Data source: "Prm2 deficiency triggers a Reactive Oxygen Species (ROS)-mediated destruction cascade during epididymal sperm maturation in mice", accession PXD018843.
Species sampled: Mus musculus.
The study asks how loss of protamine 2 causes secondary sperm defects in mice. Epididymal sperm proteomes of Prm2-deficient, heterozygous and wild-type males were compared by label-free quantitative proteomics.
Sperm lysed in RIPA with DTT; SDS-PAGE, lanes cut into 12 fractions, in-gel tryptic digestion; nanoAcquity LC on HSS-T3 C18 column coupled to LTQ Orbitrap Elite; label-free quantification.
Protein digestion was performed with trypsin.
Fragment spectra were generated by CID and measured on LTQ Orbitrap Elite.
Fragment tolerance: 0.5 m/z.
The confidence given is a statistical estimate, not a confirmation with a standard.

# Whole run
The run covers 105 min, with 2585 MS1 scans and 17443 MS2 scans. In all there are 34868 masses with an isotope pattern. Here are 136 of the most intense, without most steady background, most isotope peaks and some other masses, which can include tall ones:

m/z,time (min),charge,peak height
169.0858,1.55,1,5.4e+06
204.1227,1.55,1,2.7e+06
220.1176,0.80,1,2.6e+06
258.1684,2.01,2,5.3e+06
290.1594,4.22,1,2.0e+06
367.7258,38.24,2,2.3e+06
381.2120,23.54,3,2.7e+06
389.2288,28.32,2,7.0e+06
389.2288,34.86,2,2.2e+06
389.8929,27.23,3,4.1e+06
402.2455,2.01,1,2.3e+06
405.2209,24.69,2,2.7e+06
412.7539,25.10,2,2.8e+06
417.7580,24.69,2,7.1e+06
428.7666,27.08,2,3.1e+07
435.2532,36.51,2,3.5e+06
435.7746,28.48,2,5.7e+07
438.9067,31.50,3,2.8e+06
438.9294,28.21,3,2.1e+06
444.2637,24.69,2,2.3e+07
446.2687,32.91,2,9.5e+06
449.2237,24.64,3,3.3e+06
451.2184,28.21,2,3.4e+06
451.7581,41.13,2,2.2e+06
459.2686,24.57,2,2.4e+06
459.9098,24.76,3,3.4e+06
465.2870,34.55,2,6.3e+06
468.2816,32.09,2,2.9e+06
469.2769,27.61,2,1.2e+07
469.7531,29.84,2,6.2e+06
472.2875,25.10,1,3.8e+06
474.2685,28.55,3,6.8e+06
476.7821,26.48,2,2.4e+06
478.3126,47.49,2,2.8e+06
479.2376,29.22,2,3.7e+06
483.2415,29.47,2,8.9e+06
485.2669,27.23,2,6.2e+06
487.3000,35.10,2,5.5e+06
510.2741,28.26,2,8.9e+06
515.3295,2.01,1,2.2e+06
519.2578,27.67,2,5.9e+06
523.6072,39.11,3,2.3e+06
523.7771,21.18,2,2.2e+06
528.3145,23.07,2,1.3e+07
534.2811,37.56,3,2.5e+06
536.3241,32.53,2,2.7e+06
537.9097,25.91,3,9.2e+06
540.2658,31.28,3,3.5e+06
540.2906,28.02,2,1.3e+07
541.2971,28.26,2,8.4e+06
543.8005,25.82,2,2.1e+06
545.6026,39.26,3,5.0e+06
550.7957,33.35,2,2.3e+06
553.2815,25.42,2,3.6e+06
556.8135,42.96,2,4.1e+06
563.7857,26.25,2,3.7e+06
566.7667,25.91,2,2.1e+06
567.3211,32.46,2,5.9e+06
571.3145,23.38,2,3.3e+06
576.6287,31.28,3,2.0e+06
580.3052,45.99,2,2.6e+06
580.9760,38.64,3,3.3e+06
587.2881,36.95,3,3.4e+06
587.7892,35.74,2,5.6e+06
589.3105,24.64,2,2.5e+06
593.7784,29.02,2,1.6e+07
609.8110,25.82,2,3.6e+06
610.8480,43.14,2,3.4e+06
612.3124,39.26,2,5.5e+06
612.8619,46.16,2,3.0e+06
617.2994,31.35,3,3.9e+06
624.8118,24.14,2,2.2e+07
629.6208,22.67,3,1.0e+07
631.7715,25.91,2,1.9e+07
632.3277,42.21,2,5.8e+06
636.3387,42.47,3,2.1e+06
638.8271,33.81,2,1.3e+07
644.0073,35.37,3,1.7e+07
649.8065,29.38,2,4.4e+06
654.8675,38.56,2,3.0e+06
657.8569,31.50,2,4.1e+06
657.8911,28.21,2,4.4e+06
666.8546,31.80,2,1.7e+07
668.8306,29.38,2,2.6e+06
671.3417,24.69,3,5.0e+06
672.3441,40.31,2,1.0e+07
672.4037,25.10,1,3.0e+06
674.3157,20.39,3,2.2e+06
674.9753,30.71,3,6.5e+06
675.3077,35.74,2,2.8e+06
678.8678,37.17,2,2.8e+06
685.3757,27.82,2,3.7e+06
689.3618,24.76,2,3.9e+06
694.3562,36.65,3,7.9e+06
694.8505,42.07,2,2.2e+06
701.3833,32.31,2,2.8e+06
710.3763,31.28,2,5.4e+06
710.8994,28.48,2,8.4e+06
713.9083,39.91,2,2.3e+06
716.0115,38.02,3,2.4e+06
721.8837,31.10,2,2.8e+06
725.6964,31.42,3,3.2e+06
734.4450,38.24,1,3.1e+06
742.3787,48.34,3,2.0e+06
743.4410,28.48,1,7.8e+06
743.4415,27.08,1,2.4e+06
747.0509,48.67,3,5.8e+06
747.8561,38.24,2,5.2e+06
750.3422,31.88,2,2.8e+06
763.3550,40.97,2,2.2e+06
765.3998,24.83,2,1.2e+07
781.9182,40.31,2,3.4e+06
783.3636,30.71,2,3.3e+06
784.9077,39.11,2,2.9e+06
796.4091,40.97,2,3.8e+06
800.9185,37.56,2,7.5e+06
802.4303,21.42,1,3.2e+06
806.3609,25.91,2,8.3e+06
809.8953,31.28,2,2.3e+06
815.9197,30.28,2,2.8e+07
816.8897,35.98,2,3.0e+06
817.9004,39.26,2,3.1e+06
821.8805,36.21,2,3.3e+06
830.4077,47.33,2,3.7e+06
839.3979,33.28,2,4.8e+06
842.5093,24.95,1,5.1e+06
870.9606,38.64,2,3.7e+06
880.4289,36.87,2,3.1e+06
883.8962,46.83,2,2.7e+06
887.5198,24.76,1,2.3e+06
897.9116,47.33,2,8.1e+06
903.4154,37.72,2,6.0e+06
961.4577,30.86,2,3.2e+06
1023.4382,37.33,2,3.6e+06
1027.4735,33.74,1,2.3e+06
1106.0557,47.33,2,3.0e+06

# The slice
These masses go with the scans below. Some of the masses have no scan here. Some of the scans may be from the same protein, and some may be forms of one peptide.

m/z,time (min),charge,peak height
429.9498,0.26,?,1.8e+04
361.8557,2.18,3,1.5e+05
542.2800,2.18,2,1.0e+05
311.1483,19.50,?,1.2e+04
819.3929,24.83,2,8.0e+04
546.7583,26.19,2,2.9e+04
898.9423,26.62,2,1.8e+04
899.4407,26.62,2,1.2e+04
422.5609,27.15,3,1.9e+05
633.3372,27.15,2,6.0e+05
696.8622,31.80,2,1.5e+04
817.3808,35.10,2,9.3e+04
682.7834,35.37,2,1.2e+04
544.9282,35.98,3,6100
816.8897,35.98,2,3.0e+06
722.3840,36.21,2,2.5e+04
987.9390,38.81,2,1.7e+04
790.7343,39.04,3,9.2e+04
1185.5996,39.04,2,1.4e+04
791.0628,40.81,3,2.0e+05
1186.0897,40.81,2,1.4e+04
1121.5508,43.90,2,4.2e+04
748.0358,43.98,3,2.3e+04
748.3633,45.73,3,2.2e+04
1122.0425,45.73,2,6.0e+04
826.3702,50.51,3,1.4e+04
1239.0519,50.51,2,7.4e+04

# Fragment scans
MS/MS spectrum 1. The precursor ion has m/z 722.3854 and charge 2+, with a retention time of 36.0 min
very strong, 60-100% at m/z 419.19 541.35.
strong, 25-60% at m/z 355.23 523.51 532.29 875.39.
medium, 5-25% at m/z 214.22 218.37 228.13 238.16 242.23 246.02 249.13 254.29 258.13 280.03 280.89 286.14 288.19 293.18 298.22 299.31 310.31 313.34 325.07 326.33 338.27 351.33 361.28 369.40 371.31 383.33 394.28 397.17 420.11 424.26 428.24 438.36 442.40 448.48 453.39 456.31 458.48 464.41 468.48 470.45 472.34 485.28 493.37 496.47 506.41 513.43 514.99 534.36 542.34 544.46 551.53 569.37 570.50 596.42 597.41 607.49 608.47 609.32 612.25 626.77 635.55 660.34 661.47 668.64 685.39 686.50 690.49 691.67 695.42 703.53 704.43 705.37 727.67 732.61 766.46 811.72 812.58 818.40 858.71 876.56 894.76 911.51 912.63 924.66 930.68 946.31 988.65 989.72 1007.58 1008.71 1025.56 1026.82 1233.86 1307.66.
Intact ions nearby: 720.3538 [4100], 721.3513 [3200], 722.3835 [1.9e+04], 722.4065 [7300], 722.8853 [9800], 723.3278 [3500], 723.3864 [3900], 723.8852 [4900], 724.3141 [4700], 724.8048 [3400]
Candidate: LPSGTLGSAQLPM[+15.9949]R, 0.99
Fragment annotation:
| m/z | ion |
|---|---|
| 419.19 | y3 +PM[+15.9949]R |
| 532.29 | y4 +L |
| 660.34 | y5 +Q |
| 818.40 | y7 +SA |
| 875.39 | y8 +G |
| 988.65 | y9 +L |
| 298.22 | b3 +LPS |
| 355.23 | b4 +G |
| 456.31 | b5 +T |
| 569.37 | b6 +L |
| 912.63 | b10 |
| 1025.56 | b11 +L |
| 695.42 | b8-18 |
| 766.46 | b9-18 |
| 1007.58 | b11-18 |
| 428.24 | a5 |
| 541.35 | a6 |
| 685.39 | a8 |
| 438.36 | y8^2 or b5-18 |
| 608.47 | y12-18^2 or b7-18 |
| 420.11 | y3 isotope |
| 661.47 | y5 isotope |
| 876.56 | y8 isotope |
| 1008.71 | b11-18 isotope |

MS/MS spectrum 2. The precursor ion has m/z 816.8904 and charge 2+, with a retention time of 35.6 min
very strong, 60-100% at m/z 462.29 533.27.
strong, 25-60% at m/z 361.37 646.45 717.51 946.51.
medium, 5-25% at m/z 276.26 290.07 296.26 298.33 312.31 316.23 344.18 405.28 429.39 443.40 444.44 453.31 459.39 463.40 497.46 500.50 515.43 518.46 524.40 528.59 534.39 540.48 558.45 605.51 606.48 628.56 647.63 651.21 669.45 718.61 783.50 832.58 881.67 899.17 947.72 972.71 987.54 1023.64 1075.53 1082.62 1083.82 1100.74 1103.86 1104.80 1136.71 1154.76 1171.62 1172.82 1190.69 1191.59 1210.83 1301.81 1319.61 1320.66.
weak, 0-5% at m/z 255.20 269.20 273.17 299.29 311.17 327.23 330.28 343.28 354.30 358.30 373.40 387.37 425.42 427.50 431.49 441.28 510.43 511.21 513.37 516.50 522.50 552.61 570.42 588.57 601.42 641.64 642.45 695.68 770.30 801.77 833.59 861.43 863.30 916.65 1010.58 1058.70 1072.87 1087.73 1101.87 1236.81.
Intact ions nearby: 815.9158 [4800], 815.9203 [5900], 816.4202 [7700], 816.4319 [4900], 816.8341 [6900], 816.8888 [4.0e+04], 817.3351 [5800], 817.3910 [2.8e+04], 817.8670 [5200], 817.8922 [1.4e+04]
Candidate: VTLEDENDALATADR, 0.99
Fragment annotation:
| m/z | ion |
|---|---|
| 290.07 | y2 +DR |
| 361.37 | y3 +A |
| 462.29 | y4 +T |
| 533.27 | y5 +A |
| 646.45 | y6 +L |
| 717.51 | y7 +A |
| 832.58 | y8 +D |
| 946.51 | y9 +N |
| 1075.53 | y10 +E |
| 1190.69 | y11 +D |
| 1319.61 | y12 +E |
| 443.40 | b4 |
| 558.45 | b5 +D |
| 916.65 | b8 +END |
| 987.54 | b9 +A |
| 1100.74 | b10 +L |
| 1171.62 | b11 +A |
| 273.17 | y2-17 |
| 343.28 | y3-18 |
| 515.43 | y5-18 |
| 296.26 | b3-18 |
| 425.42 | b4-18 |
| 540.48 | b5-18 |
| 669.45 | b6-18 |
| 783.50 | b7-18 |
| 1082.62 | b10-18 |
| 463.40 | y4 isotope |
| 516.50 | y5-18 isotope |
| 534.39 | y5 isotope |
| 647.63 | y6 isotope |
| 718.61 | y7 isotope |
| 833.59 | y8 isotope |
| 1101.87 | b10 isotope |
| 1191.59 | y11 isotope |
| 1320.66 | y12 isotope |

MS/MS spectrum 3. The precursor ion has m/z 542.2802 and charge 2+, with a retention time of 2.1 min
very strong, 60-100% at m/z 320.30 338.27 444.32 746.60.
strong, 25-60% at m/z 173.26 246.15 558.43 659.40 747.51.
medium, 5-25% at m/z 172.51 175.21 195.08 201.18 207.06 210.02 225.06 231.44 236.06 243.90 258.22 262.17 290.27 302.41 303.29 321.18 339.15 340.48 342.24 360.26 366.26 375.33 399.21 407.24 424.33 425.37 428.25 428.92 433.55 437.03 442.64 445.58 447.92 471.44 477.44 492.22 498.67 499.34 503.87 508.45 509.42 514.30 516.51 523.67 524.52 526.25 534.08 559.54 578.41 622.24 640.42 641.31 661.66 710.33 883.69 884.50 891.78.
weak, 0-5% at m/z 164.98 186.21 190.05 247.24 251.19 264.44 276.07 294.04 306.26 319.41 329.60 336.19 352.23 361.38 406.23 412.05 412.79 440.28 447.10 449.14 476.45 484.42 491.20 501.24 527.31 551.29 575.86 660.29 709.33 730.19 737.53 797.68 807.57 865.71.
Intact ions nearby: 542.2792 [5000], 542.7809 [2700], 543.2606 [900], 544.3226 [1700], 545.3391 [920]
Candidate: SLHSTNPTAR, 0.99
Fragment annotation:
| m/z | ion |
|---|---|
| 175.21 | y1 +R |
| 246.15 | y2 +A |
| 444.32 | y4 +PT |
| 558.43 | y5 +N |
| 659.40 | y6 +T |
| 746.60 | y7 +S |
| 201.18 | b2 +SL |
| 338.27 | b3 +H |
| 425.37 | b4 +S |
| 526.25 | b5 +T |
| 640.42 | b6 +N |
| 737.53 | b7 +P |
| 320.30 | b3-18 |
| 407.24 | b4-18 |
| 173.26 | a2 |
| 527.31 | b5 isotope |
| 559.54 | y5 isotope |
| 641.31 | b6 isotope |
| 660.29 | y6 isotope |
| 747.51 | y7 isotope |

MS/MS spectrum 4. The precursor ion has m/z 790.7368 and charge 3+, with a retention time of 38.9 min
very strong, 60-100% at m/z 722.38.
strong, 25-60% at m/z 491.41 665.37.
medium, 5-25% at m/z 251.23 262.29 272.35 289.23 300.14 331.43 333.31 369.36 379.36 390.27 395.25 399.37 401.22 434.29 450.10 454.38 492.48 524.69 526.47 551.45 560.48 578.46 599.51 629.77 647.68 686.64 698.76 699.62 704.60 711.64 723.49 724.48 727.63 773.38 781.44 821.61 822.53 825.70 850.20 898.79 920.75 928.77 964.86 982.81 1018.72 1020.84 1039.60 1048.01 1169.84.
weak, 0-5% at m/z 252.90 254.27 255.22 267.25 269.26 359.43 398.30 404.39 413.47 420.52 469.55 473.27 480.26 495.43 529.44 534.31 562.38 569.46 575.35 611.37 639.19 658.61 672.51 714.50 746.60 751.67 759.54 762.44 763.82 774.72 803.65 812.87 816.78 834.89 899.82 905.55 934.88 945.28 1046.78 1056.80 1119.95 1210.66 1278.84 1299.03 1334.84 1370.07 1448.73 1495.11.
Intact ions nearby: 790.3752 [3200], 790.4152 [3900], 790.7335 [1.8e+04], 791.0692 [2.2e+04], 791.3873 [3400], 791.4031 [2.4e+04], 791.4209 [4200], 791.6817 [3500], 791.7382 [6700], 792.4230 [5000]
Candidate: KTTNGPVSLFSTTNTVGSSGTTGR, 0.99
Fragment annotation:
| m/z | ion |
|---|---|
| 333.31 | y3 +TGR |
| 434.29 | y4 +T |
| 491.41 | y5 +G |
| 578.46 | y6 +S |
| 665.37 | y7 +S |
| 722.38 | y8 +G |
| 821.61 | y9 +V |
| 569.46 | y12^2 +TNT |
| 1020.84 | y21^2 |
| 331.43 | b3 +KTT |
| 599.51 | b6 +NGP |
| 300.14 | b6^2 |
| 898.79 | b9 +VSL |
| 1334.84 | b13 |
| 1448.73 | b14 +N |
| 704.60 | y8-18 |
| 1018.72 | y11-18 |
| 560.48 | y6-18 or y12-18^2 |
| 492.48 | y5 isotope |
| 723.49 | y8 isotope |
| 899.82 | b9 isotope |

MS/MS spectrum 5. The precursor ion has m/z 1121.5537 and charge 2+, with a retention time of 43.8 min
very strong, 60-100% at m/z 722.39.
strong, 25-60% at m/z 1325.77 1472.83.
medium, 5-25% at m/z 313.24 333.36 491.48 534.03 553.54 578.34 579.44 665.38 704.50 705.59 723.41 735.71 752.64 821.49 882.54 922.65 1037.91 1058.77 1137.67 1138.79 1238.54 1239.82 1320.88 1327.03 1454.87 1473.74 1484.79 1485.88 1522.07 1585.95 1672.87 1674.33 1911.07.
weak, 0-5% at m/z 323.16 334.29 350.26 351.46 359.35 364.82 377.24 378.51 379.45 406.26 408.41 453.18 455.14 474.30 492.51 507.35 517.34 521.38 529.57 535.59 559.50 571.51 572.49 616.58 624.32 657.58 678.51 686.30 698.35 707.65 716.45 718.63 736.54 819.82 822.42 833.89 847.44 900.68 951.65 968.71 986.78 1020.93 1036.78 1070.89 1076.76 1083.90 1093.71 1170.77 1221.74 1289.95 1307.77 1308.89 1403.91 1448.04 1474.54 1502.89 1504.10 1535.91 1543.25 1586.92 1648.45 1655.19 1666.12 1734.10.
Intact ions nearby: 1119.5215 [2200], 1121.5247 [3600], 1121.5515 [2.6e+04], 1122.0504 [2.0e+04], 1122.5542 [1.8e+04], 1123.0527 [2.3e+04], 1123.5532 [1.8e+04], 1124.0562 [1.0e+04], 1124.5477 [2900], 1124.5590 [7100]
Compared with scan 4, this peptide measures about 128.10 Da lighter. Shared peaks include scan 4's y3, y5, y6, y7, y8 and y9. Shifted by that mass: scan 4's b14 to 1320.88 (b13 here).
Candidate: TTNGPVSLFSTTNTVGSSGTTGR, 0.99
Fragment annotation:
| m/z | ion |
|---|---|
| 333.36 | y3 +TGR |
| 491.48 | y5 +GT |
| 578.34 | y6 +S |
| 665.38 | y7 +S |
| 722.39 | y8 +G |
| 821.49 | y9 +V |
| 922.65 | y10 +T |
| 1137.67 | y12 +TN |
| 1238.54 | y13 +T |
| 1325.77 | y14 +S |
| 1472.83 | y15 +F |
| 1585.95 | y16 +L |
| 1672.87 | y17 +S |
| 657.58 | b7 |
| 1320.88 | b13 |
| 474.30 | y5-17 |
| 704.50 | y8-18 |
| 1221.74 | y13-17 |
| 1307.77 | y14-18 |
| 1454.87 | y15-18 |
| 453.18 | b5-18 |
| 752.64 | b8-18 |
| 900.68 | b9-17 |
| 1403.91 | b14-18 |
| 1502.89 | b15-18 |
| 1734.10 | b18-18 |
| 492.51 | y5 isotope |
| 579.44 | y6 isotope |
| 723.41 | y8 isotope |
| 822.42 | y9 isotope |
| 1138.79 | y12 isotope |
| 1473.74 | y15 isotope |
| 1586.92 | y16 isotope |

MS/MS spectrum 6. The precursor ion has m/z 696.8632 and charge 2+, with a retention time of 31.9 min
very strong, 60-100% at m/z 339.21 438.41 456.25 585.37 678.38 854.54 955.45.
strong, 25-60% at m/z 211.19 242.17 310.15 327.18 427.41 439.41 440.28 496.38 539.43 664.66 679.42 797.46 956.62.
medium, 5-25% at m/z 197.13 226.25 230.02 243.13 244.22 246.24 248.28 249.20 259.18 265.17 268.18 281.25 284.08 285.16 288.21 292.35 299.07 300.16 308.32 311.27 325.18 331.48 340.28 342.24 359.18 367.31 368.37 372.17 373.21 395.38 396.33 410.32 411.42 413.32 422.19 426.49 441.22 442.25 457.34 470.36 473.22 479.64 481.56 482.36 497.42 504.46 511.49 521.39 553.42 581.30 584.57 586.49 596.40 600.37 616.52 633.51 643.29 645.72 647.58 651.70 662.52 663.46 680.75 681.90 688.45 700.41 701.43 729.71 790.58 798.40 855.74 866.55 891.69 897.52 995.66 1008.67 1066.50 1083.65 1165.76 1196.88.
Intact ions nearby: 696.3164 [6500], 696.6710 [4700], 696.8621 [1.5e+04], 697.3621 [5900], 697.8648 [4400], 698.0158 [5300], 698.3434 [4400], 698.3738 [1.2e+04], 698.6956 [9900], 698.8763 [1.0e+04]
Candidate: VPLQTGPGFTM[+15.9949]TK, 0.99
Fragment annotation:
| m/z | ion |
|---|---|
| 248.28 | y2 +TK |
| 395.38 | y3 +M[+15.9949] |
| 496.38 | y4 +T |
| 643.29 | y5 +F |
| 700.41 | y6 +G |
| 797.46 | y7 +P |
| 854.54 | y8 +G |
| 955.45 | y9 +T |
| 1083.65 | y10 +Q |
| 1196.88 | y11 +L |
| 647.58 | y12^2 +P |
| 197.13 | b2 +VP |
| 310.15 | b3 +L |
| 438.41 | b4 +Q |
| 539.43 | b5 +T |
| 596.40 | b6 +G |
| 897.52 | b9 +PGF |
| 292.35 | b3-18 |
| 521.39 | b5-18 |
| 410.32 | a4 |
| 511.49 | a5 |
| 497.42 | y4 isotope |
| 798.40 | y7 isotope |
| 956.62 | y9 isotope |

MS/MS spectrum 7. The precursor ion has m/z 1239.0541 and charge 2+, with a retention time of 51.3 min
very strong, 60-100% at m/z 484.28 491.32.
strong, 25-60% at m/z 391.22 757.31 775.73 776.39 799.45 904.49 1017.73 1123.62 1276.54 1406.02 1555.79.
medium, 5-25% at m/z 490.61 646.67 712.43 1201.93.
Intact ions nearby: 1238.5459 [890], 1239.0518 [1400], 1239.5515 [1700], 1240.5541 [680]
Candidate: SSVPSPSDWEEDGSLEEGVVDTR, 0.90
Fragment annotation:
| m/z | ion |
|---|---|
| 391.22 | y3 +DTR |
| 490.61 | y4 +V |
| 646.67 | y6 +GV |
| 775.73 | y7 +E |
| 904.49 | y8 +E |
| 1017.73 | y9 +L |
| 1276.54 | y12 +DGS |
| 1406.02 | y13 +E |
| 757.31 | b8 |
| 1201.93 | b11 +WEE |
| 1555.79 | b15-18 |

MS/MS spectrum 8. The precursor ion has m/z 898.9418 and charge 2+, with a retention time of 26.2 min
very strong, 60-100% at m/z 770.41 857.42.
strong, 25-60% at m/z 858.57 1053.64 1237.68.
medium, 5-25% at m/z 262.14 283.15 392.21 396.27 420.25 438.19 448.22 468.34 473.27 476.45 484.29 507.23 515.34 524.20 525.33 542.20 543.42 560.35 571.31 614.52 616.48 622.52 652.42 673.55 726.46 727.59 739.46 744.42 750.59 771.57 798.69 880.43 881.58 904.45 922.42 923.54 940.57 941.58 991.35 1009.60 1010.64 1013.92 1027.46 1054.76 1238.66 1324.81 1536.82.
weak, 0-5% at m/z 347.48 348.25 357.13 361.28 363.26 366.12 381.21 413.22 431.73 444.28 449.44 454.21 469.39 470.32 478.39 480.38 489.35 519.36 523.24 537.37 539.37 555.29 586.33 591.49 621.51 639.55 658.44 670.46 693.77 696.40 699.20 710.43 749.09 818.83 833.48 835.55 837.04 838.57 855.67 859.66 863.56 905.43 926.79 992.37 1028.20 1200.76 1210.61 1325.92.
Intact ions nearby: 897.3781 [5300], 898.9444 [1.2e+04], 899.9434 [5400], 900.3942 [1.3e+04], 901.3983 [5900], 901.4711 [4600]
Candidate: ATN[+0.9840]GQSPSPVSPGPASVSR, 0.85; alternatively ATNGQ[+0.9840]SPSPVSPGPASVSR, 0.10
Too few site-determining ions to place the modification firmly.
Fragment annotation (best match):
| m/z | ion |
|---|---|
| 262.14 | y2 +SR |
| 361.28 | y3 +V |
| 448.22 | y4 +S |
| 519.36 | y5 +A |
| 616.48 | y6 +P |
| 673.55 | y7 +G |
| 770.41 | y8 +P |
| 857.42 | y9 +S |
| 1053.64 | y11 +PV |
| 1237.68 | y13 +PS |
| 1324.81 | y14 +S |
| 473.27 | b5 |
| 560.35 | b6 +S |
| 744.42 | b8 +PS |
| 940.57 | b10 +PV |
| 1027.46 | b11 +S |
| 542.20 | b6-18 |
| 726.46 | b8-18 |
| 922.42 | b10-18 |
| 1009.60 | b11-18 |
| 727.59 | b8-18 isotope |
| 771.57 | y8 isotope |
| 858.57 | y9 isotope |
| 941.58 | b10 isotope |
| 1010.64 | b11-18 isotope |
| 1054.76 | y11 isotope |
| 1238.66 | y13 isotope |
| 1325.92 | y14 isotope |

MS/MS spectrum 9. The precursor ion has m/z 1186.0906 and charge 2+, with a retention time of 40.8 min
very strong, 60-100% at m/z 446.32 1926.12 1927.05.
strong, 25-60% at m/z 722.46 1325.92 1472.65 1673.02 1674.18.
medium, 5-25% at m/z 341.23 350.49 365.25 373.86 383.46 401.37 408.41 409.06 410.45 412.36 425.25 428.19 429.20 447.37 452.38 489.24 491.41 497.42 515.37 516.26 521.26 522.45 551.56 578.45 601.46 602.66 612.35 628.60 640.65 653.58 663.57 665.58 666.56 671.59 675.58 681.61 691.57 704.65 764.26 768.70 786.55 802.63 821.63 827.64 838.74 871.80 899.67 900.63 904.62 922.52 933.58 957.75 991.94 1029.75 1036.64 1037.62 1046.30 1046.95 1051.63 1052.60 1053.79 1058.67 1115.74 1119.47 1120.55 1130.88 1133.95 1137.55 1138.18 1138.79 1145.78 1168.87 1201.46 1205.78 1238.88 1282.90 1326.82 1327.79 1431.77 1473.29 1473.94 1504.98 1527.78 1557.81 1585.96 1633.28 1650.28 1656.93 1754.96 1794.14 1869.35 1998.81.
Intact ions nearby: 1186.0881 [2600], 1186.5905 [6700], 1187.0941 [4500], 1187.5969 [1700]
Against scan 4, the neutral mass is about 0.98 Da heavier. Recurring here: scan 4's y5, y6, y7, y8 and y9.
Candidate: KTTN[+0.9840]GPVSLFSTTNTVGSSGTTGR, 0.90
Fragment annotation:
| m/z | ion |
|---|---|
| 491.41 | y5 |
| 578.45 | y6 +S |
| 665.58 | y7 +S |
| 722.46 | y8 +G |
| 821.63 | y9 +V |
| 922.52 | y10 +T |
| 1036.64 | y11 +N |
| 1137.55 | y12 +T |
| 1238.88 | y13 +T |
| 1325.92 | y14 +S |
| 663.57 | y14^2 |
| 1472.65 | y15 +F |
| 1585.96 | y16 +L |
| 1673.02 | y17 +S |
| 1926.12 | y20 +GPV |
| 446.32 | b4 |
| 786.55 | b8 |
| 899.67 | b9 +L |
| 1794.14 | b18 |
| 904.62 | y10-18 |
| 1754.96 | y18-17 |
| 428.19 | b4-18 |
| 429.20 | b4-17 |
| 681.61 | b7-18 |
| 768.70 | b8-18 |
| 1029.75 | b10-17 |
| 1115.74 | b11-18 |
| 1431.77 | b14-18 |
| 671.59 | a7 |
| 871.80 | a9 |
| 447.37 | b4 isotope |
| 1326.82 | y14 isotope |
| 1674.18 | y17 isotope |
| 1927.05 | y20 isotope |

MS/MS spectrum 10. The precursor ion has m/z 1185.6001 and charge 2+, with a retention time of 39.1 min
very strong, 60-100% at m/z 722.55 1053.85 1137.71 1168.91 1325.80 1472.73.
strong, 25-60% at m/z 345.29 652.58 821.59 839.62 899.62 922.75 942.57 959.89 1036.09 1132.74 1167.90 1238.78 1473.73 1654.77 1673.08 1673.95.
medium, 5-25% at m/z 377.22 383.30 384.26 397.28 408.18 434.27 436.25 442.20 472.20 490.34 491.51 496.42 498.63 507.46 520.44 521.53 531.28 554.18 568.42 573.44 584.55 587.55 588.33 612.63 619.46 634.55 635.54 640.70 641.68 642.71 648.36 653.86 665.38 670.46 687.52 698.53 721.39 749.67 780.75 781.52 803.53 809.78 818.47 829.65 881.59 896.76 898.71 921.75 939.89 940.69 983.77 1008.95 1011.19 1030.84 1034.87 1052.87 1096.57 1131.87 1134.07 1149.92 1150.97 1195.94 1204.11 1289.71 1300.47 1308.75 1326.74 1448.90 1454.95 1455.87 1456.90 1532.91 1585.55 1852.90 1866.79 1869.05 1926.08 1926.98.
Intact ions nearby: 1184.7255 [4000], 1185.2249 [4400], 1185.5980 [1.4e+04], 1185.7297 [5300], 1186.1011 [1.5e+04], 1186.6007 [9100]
The same neutral mass as scan 4, in a different charge state and at about the same time. The peaks in common include that scan's b9, b14, y4, y5, y7, y8 and y9.
Candidate: KTTNGPVSLFSTTNTVGSSGTTGR, 0.99
Fragment annotation:
| m/z | ion |
|---|---|
| 434.27 | y4 |
| 491.51 | y5 +G |
| 665.38 | y7 +SS |
| 722.55 | y8 +G |
| 821.59 | y9 +V |
| 922.75 | y10 +T |
| 1137.71 | y12 +TN |
| 1238.78 | y13 +T |
| 1325.80 | y14 +S |
| 1472.73 | y15 +F |
| 1673.08 | y17 +SL |
| 1869.05 | y19 +PV |
| 1926.08 | y20 +G |
| 698.53 | b7 |
| 898.71 | b9 +SL |
| 1132.74 | b11 +FS |
| 1448.90 | b14 +TTN |
| 803.53 | y9-18 |
| 1308.75 | y14-17 |
| 881.59 | b9-17 |
| 1532.91 | b15-17 |
| 670.46 | a7 |
| 1326.74 | y14 isotope |
| 1473.73 | y15 isotope |
| 1673.95 | y17 isotope |
| 1926.98 | y20 isotope |

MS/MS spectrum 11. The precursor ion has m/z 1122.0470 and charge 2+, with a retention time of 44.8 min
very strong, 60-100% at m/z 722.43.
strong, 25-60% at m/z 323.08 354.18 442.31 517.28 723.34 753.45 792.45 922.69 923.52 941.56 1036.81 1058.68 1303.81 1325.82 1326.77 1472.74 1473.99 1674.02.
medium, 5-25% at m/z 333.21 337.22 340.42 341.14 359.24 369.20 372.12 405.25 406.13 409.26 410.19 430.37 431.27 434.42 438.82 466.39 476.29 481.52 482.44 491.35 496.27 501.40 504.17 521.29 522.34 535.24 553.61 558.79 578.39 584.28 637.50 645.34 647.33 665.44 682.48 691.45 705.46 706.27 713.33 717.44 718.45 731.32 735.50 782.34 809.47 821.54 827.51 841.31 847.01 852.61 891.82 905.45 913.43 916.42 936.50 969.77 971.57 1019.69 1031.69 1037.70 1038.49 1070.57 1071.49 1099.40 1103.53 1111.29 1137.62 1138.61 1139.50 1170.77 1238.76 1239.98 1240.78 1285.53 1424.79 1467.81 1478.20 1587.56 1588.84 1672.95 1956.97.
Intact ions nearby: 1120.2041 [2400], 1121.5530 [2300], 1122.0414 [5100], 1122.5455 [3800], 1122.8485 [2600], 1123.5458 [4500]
Compared with scan 5, the neutral mass is about 0.99 Da heavier. Shared peaks include scan 5's y8, y9, y10, y12, y13, y14, y15 and y17.
Candidate: TTN[+0.9840]GPVSLFSTTNTVGSSGTTGR, 0.90
Fragment annotation:
| m/z | ion |
|---|---|
| 333.21 | y3 +TGR |
| 434.42 | y4 +T |
| 491.35 | y5 +G |
| 578.39 | y6 +S |
| 665.44 | y7 +S |
| 722.43 | y8 +G |
| 821.54 | y9 +V |
| 922.69 | y10 +T |
| 1036.81 | y11 +N |
| 1137.62 | y12 +T |
| 1238.76 | y13 +T |
| 1325.82 | y14 +S |
| 1472.74 | y15 +F |
| 1672.95 | y17 +SL |
| 705.46 | y8-17 |
| 753.45 | b8-18 |
| 1303.81 | b13-18 |
| 723.34 | y8 isotope |
| 1037.70 | y11 isotope |

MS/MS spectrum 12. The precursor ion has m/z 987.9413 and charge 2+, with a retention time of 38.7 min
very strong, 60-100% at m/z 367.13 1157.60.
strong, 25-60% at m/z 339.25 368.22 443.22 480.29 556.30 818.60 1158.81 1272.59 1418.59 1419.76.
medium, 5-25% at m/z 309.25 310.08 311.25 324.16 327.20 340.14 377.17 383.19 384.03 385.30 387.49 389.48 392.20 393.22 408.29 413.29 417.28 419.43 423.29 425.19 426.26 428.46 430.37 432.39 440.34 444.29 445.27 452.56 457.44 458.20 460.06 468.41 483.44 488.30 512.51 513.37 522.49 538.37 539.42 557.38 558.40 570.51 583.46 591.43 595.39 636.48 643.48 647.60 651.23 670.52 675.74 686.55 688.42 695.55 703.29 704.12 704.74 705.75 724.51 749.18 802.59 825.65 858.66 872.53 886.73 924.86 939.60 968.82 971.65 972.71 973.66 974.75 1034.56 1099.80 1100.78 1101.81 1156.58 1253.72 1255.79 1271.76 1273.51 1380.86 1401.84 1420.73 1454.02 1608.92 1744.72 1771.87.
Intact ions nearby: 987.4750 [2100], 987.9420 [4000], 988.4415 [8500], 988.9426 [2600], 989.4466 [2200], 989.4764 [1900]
Candidate: ISQQVFDGN[+0.9840]NM[+15.9949]EDIYGK, 0.55; alternatively ISQQVFDGNN[+0.9840]M[+15.9949]EDIYGK, 0.40
Too few site-determining ions to place the modification firmly.
Fragment annotation (best match):
| m/z | ion |
|---|---|
| 367.13 | y3 +YGK |
| 480.29 | y4 +I |
| 595.39 | y5 +D |
| 724.51 | y6 +E |
| 1100.78 | y9 +N[+0.9840]NM[+15.9949] |
| 1157.60 | y10 +G |
| 1272.59 | y11 +D |
| 1419.76 | y12 +F |
| 457.44 | b4 |
| 556.30 | b5 +V |
| 703.29 | b6 +F |
| 818.60 | b7 +D |
| 1608.92 | b14 |
| 1771.87 | b15 +Y |
| 440.34 | b4-17 |
| 538.37 | b5-18 |
| 686.55 | b6-17 |
| 858.66 | b8-17 |
| 368.22 | y3 isotope |
| 557.38 | b5 isotope |
| 1101.81 | y9 isotope |
| 1273.51 | y11 isotope |
| 1420.73 | y12 isotope |

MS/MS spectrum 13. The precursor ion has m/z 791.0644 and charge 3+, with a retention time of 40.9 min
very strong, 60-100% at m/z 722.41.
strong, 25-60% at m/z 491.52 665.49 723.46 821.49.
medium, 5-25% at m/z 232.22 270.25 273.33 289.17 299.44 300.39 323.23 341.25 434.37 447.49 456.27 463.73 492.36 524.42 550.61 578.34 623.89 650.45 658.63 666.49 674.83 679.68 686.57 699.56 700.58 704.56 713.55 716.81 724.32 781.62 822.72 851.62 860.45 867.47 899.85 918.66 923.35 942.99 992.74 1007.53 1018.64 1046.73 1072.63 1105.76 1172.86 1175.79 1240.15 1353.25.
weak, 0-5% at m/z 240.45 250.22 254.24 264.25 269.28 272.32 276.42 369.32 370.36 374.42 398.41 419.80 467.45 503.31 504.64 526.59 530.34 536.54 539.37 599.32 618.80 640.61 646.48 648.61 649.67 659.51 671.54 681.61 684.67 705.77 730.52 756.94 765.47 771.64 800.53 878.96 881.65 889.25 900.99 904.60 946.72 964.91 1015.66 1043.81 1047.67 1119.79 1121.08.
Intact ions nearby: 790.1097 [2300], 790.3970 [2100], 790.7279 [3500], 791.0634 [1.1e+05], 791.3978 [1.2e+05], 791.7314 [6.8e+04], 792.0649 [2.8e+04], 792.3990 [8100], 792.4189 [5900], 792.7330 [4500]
The same neutral mass as scan 9, in a different charge state and at about the same time. Shared peaks include that scan's b9, y5, y6, y7, y8 and y9.
Candidate: KTTN[+0.9840]GPVSLFSTTNTVGSSGTTGR, 0.90
Fragment annotation:
| m/z | ion |
|---|---|
| 232.22 | y2 +GR |
| 434.37 | y4 +TT |
| 491.52 | y5 +G |
| 578.34 | y6 +S |
| 665.49 | y7 +S |
| 722.41 | y8 +G |
| 821.49 | y9 +V |
| 503.31 | b5 |
| 699.56 | b7 +PV |
| 899.85 | b9 +SL |
| 1046.73 | b10 +F |
| 704.56 | y8-18 |
| 904.60 | y10-18 |
| 881.65 | b9-18 |
| 1018.64 | y11-18 or a10 |
| 492.36 | y5 isotope |
| 666.49 | y7 isotope |
| 723.46 | y8 isotope |
| 900.99 | b9 isotope |
| 1047.67 | b10 isotope |

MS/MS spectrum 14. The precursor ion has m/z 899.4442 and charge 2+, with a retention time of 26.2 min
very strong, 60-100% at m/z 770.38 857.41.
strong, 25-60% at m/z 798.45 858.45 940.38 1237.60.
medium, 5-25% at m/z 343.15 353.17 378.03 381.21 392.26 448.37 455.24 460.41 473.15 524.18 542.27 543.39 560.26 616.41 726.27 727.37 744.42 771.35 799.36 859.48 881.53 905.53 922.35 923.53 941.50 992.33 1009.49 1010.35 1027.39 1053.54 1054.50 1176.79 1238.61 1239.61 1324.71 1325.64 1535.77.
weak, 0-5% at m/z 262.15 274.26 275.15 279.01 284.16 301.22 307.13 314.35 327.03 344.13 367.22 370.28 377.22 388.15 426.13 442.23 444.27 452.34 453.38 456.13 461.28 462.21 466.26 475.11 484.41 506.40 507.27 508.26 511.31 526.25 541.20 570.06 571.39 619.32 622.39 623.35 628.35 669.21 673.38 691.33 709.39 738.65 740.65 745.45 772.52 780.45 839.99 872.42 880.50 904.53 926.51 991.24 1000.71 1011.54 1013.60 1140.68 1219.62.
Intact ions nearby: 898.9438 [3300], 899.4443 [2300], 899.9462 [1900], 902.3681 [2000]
Candidate: ATN[+0.9840]GQSPSPVSPGPASVSR with an M+1 precursor, 0.85; alternatively ATNGQ[+0.9840]SPSPVSPGPASVSR with an M+1 precursor, 0.05
Fragment annotation (best match):
| m/z | ion |
|---|---|
| 262.15 | y2 +SR |
| 448.37 | y4 +SV |
| 616.41 | y6 +PA |
| 673.38 | y7 +G |
| 770.38 | y8 +P |
| 857.41 | y9 +S |
| 1053.54 | y11 +PV |
| 1237.60 | y13 +PS |
| 619.32 | y13^2 |
| 1324.71 | y14 +S |
| 473.15 | b5 |
| 560.26 | b6 +S |
| 744.42 | b8 +PS |
| 940.38 | b10 +PV |
| 1027.39 | b11 +S |
| 1535.77 | b17 |
| 343.15 | y3-18 |
| 1219.62 | y13-18 |
| 327.03 | b4-18 |
| 455.24 | b5-18 |
| 542.27 | b6-18 |
| 726.27 | b8-18 |
| 922.35 | b10-18 |
| 1009.49 | b11-18 |
| 745.45 | b8 isotope |
| 771.35 | y8 isotope |
| 858.45 | y9 isotope |
| 923.53 | b10-18 isotope |
| 941.50 | b10 isotope |
| 1054.50 | y11 isotope |
| 1238.61 | y13 isotope |
| 1325.64 | y14 isotope |

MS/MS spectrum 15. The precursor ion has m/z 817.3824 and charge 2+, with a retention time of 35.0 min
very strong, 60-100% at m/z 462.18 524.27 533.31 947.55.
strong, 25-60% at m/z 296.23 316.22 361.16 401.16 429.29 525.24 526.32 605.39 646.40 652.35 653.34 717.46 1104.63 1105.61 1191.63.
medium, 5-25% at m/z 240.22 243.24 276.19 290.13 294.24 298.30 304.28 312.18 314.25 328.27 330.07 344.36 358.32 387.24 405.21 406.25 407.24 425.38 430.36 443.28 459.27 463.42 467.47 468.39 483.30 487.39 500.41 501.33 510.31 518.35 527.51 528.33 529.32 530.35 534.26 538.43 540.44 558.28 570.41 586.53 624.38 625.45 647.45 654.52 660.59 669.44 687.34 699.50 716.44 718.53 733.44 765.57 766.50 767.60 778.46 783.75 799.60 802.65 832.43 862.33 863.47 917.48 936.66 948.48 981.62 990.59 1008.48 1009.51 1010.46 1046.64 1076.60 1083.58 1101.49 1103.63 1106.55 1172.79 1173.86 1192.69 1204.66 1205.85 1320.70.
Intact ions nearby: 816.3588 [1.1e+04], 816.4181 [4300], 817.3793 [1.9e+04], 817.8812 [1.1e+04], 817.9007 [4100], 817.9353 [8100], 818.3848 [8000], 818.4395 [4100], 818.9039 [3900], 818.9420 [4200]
Relative to scan 2, this peptide measures about 0.98 Da heavier. Recurring here: that scan's b5, y2, y3, y4, y5, y6, y7 and y8.
Candidate: VTLEDEN[+0.9840]DALATADR, 0.99
Fragment annotation:
| m/z | ion |
|---|---|
| 290.13 | y2 +DR |
| 361.16 | y3 +A |
| 462.18 | y4 +T |
| 533.31 | y5 +A |
| 646.40 | y6 +L |
| 717.46 | y7 +A |
| 832.43 | y8 +D |
| 947.55 | y9 +N[+0.9840] |
| 1076.60 | y10 +E |
| 1191.63 | y11 +D |
| 1320.70 | y12 +E |
| 314.25 | b3 +VTL |
| 443.28 | b4 +E |
| 558.28 | b5 +D |
| 687.34 | b6 +E |
| 917.48 | b8 +N[+0.9840]D |
| 1101.49 | b10 +AL |
| 296.23 | b3-18 |
| 425.38 | b4-18 |
| 540.44 | b5-18 |
| 669.44 | b6-18 |
| 1083.58 | b10-18 |
| 534.26 | y5 isotope |
| 647.45 | y6 isotope |
| 718.53 | y7 isotope |
| 948.48 | y9 isotope |
| 1192.69 | y11 isotope |

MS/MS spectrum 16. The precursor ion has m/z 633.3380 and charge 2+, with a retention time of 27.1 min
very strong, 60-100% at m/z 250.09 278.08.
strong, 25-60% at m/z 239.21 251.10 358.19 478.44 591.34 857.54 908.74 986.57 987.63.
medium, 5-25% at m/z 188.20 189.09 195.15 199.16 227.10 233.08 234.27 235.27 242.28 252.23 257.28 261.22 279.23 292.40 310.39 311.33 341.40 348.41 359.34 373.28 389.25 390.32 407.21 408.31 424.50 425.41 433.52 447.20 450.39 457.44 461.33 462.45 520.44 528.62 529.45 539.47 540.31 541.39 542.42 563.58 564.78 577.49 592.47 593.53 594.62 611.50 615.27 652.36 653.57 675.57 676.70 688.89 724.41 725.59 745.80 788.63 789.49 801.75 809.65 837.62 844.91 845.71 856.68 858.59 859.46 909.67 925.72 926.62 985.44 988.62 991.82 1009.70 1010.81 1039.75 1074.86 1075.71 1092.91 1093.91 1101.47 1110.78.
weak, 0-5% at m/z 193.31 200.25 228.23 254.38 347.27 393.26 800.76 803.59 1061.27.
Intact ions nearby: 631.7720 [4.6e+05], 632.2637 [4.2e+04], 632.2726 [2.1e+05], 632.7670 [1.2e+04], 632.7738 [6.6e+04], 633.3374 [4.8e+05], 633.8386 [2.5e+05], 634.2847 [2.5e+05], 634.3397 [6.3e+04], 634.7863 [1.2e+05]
Candidate: ILNHIM[+15.9949]AVTTH, 0.99
Fragment annotation:
| m/z | ion |
|---|---|
| 257.28 | y2 +TH |
| 358.19 | y3 +T |
| 457.44 | y4 +V |
| 675.57 | y6 +M[+15.9949]A |
| 788.63 | y7 +I |
| 925.72 | y8 +H |
| 1039.75 | y9 +N |
| 520.44 | y9^2 |
| 341.40 | b3 +ILN |
| 478.44 | b4 +H |
| 591.34 | b5 +I |
| 809.65 | b7 +M[+15.9949]A |
| 908.74 | b8 +V |
| 1009.70 | b9 +T |
| 1110.78 | b10 +T |
| 239.21 | y2-18 |
| 461.33 | b4-17 |
| 991.82 | b9-18 |
| 199.16 | a2 |
| 450.39 | a4 |
| 359.34 | y3 isotope |
| 676.70 | y6 isotope |
| 789.49 | y7 isotope |
| 909.67 | b8 isotope |
| 926.62 | y8 isotope |

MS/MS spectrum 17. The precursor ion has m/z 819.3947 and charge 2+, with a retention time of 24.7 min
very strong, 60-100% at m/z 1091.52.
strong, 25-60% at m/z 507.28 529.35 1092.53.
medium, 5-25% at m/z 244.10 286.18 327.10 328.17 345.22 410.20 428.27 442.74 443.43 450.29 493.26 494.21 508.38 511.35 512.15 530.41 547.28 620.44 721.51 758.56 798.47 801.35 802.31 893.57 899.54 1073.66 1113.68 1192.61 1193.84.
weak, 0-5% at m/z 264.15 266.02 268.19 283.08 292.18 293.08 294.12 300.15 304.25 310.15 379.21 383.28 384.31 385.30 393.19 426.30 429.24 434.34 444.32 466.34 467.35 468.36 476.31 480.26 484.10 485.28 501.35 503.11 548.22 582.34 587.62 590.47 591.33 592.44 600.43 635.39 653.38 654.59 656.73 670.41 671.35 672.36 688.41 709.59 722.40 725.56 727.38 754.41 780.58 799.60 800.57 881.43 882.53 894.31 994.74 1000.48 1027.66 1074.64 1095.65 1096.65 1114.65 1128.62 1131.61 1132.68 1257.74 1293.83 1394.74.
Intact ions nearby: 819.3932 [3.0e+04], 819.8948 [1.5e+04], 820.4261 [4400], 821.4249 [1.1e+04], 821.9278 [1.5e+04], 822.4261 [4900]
Candidate: DQTTTPTATTIGM[+15.9949]QR, 0.99
Fragment annotation:
| m/z | ion |
|---|---|
| 450.29 | y3 +M[+15.9949]QR |
| 507.28 | y4 +G |
| 620.44 | y5 +I |
| 721.51 | y6 +T |
| 893.57 | y8 +AT |
| 1091.52 | y10 +PT |
| 1192.61 | y11 +T |
| 1394.74 | y13 +TT |
| 244.10 | b2 +DQ |
| 345.22 | b3 +T |
| 547.28 | b5 +TT |
| 1131.61 | b11 |
| 286.18 | y2-17 |
| 1073.66 | y10-18 |
| 327.10 | b3-18 |
| 428.27 | b4-18 |
| 529.35 | b5-18 |
| 727.38 | b7-18 |
| 798.47 | b8-18 |
| 899.54 | b9-18 |
| 1000.48 | b10-18 |
| 1113.68 | b11-18 |
| 508.38 | y4 isotope |
| 530.41 | b5-18 isotope |
| 548.22 | b5 isotope |
| 722.40 | y6 isotope |
| 799.60 | b8-18 isotope |
| 1092.53 | y10 isotope |
| 1132.68 | b11 isotope |

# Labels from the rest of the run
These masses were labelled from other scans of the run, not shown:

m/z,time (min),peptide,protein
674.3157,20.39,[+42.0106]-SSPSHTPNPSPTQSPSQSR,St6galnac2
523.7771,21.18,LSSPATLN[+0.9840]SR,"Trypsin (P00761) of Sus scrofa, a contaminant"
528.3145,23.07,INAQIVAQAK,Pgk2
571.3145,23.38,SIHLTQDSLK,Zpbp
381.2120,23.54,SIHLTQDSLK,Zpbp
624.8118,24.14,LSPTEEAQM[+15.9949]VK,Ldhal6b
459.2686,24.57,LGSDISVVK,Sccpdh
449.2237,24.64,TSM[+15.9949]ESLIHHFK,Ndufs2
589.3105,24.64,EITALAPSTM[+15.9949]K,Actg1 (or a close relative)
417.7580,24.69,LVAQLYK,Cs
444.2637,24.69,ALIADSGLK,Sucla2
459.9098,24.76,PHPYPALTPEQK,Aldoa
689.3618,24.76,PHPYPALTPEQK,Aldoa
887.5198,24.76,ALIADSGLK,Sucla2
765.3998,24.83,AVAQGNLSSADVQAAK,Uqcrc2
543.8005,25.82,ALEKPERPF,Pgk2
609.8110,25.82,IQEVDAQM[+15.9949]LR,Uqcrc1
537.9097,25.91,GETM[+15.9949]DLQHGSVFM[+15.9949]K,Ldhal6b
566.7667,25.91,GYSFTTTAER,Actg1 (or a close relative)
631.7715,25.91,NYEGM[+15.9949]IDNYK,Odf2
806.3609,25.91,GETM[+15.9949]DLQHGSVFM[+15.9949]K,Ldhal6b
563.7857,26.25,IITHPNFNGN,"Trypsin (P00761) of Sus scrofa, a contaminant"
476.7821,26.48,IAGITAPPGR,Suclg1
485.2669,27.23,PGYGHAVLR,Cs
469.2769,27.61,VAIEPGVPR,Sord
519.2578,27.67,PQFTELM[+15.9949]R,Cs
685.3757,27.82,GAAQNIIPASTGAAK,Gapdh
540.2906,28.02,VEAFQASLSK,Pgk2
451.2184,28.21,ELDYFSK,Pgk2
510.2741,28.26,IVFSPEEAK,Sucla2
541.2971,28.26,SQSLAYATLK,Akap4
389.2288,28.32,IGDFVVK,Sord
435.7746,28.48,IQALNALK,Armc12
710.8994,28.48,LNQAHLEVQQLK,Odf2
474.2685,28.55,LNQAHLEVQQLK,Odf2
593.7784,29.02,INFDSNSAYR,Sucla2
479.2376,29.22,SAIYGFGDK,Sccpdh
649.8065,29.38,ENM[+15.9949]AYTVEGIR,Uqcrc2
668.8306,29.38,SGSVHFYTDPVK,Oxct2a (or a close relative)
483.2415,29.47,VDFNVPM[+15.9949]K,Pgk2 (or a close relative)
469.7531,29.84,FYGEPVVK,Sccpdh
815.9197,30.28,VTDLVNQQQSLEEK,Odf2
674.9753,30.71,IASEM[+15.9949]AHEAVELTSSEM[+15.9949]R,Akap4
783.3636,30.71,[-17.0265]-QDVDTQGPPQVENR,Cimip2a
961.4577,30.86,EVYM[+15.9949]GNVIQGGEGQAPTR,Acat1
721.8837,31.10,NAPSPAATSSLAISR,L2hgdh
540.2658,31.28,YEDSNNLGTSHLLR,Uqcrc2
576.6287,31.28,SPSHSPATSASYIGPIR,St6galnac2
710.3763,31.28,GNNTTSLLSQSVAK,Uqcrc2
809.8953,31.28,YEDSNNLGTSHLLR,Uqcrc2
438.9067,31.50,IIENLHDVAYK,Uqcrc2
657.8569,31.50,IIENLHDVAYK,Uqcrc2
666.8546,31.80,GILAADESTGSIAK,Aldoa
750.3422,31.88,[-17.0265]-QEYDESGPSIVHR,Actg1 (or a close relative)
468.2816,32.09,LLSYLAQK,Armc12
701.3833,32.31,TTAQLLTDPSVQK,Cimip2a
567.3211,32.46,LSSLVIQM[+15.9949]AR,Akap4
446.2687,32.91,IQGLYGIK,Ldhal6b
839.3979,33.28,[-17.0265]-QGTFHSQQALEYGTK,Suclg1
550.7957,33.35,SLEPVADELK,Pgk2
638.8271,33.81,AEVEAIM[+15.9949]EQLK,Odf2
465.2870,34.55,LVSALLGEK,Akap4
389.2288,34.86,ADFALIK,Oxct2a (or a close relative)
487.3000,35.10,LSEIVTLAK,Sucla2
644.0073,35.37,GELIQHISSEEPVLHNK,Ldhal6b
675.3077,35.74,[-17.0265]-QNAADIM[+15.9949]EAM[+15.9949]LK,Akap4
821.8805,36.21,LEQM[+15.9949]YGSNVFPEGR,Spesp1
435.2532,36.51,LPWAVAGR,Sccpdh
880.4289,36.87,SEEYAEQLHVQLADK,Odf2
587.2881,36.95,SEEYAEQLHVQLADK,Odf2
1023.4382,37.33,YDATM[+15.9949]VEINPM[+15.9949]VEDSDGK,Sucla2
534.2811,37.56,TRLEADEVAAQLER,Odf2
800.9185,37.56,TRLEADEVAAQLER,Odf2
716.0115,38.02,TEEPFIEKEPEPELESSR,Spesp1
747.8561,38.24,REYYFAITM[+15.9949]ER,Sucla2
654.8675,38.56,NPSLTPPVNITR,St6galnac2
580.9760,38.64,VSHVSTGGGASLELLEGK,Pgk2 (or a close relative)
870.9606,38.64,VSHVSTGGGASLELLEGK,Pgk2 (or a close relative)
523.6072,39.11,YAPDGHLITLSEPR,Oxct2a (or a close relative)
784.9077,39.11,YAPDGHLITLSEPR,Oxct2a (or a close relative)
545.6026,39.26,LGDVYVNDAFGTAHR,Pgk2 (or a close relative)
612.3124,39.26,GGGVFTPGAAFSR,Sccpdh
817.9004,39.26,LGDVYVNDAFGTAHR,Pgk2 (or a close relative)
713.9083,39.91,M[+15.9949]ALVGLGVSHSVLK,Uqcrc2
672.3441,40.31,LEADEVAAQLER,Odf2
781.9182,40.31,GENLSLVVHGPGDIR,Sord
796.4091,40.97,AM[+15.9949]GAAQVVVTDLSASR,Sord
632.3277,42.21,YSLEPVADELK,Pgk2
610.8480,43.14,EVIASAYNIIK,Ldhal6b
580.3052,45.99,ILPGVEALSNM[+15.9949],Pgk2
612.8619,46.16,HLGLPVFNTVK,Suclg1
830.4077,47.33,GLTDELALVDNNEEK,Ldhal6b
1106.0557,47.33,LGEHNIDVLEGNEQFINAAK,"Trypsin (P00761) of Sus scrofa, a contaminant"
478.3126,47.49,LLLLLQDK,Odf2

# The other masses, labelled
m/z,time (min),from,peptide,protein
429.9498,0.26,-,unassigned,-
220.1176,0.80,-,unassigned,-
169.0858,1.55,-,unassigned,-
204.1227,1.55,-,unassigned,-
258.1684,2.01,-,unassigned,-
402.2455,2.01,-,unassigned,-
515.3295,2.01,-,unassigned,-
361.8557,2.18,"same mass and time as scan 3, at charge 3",SLHSTNPTAR,Ment
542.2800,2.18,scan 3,SLHSTNPTAR,Ment
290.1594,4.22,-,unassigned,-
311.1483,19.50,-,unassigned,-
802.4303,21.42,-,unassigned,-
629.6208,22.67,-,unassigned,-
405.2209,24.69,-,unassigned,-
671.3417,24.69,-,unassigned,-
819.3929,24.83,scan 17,DQTTTPTATTIGM[+15.9949]QR,Ment
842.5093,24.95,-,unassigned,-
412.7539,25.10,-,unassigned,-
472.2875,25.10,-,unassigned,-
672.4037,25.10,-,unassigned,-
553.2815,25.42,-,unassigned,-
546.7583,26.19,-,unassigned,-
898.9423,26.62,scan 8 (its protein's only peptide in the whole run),ATN[+0.9840]GQSPSPVSPGPASVSR (site uncertain),Reep6 (rests on one peptide)
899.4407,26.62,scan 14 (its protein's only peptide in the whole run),ATN[+0.9840]GQSPSPVSPGPASVSR with an M+1 precursor,Reep6 (rests on one peptide)
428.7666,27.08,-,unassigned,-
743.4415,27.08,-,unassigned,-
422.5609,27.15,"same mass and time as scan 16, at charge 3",ILNHIM[+15.9949]AVTTH,Ndufs2
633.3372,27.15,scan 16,ILNHIM[+15.9949]AVTTH,Ndufs2
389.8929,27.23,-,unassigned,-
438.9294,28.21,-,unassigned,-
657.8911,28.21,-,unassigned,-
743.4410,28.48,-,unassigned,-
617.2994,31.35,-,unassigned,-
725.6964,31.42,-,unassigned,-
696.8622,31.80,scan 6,VPLQTGPGFTM[+15.9949]TK,Iqcn
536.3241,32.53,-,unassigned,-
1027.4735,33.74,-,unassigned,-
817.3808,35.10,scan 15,VTLEDEN[+0.9840]DALATADR,Ment
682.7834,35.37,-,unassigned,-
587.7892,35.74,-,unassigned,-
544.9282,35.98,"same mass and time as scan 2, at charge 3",VTLEDENDALATADR,Ment
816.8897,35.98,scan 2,VTLEDENDALATADR,Ment
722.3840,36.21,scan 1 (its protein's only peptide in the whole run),LPSGTLGSAQLPM[+15.9949]R,Reep6 (rests on one peptide)
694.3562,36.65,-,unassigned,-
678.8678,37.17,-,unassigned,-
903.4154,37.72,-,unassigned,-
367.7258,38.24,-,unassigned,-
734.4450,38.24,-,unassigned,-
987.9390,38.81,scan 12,ISQQVFDGN[+0.9840]NM[+15.9949]EDIYGK (site uncertain),Mpi
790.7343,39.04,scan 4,KTTNGPVSLFSTTNTVGSSGTTGR,Ment
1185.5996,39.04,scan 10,KTTNGPVSLFSTTNTVGSSGTTGR,Ment
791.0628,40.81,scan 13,KTTN[+0.9840]GPVSLFSTTNTVGSSGTTGR,Ment
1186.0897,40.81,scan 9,KTTN[+0.9840]GPVSLFSTTNTVGSSGTTGR,Ment
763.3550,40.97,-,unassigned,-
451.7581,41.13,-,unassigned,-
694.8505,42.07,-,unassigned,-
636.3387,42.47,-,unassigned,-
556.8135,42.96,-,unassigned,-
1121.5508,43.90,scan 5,TTNGPVSLFSTTNTVGSSGTTGR,Ment
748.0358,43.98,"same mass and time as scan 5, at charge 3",TTNGPVSLFSTTNTVGSSGTTGR,Ment
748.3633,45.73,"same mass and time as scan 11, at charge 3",TTN[+0.9840]GPVSLFSTTNTVGSSGTTGR,Ment
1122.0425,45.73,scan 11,TTN[+0.9840]GPVSLFSTTNTVGSSGTTGR,Ment
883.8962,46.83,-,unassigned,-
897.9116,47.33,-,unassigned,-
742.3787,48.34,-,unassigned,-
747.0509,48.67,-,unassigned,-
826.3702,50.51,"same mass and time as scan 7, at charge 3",SSVPSPSDWEEDGSLEEGVVDTR,Ment
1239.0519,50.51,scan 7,SSVPSPSDWEEDGSLEEGVVDTR,Ment

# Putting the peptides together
- Scans 1, 8 and 14: 2 peptides of Receptor accessory protein 6 (Reep6, D3YTR1). These scans cover residues 362-380 and 416-429 of its 599 residues.
- Scans 2, 3, 4, 5, 7, 9, 10, 11, 13, 15 and 17: 6 peptides of Protein MENT (Ment, Q569E4). These scans cover residues 25-39, 50-59, 68-82 and 101-147 of its 350 residues.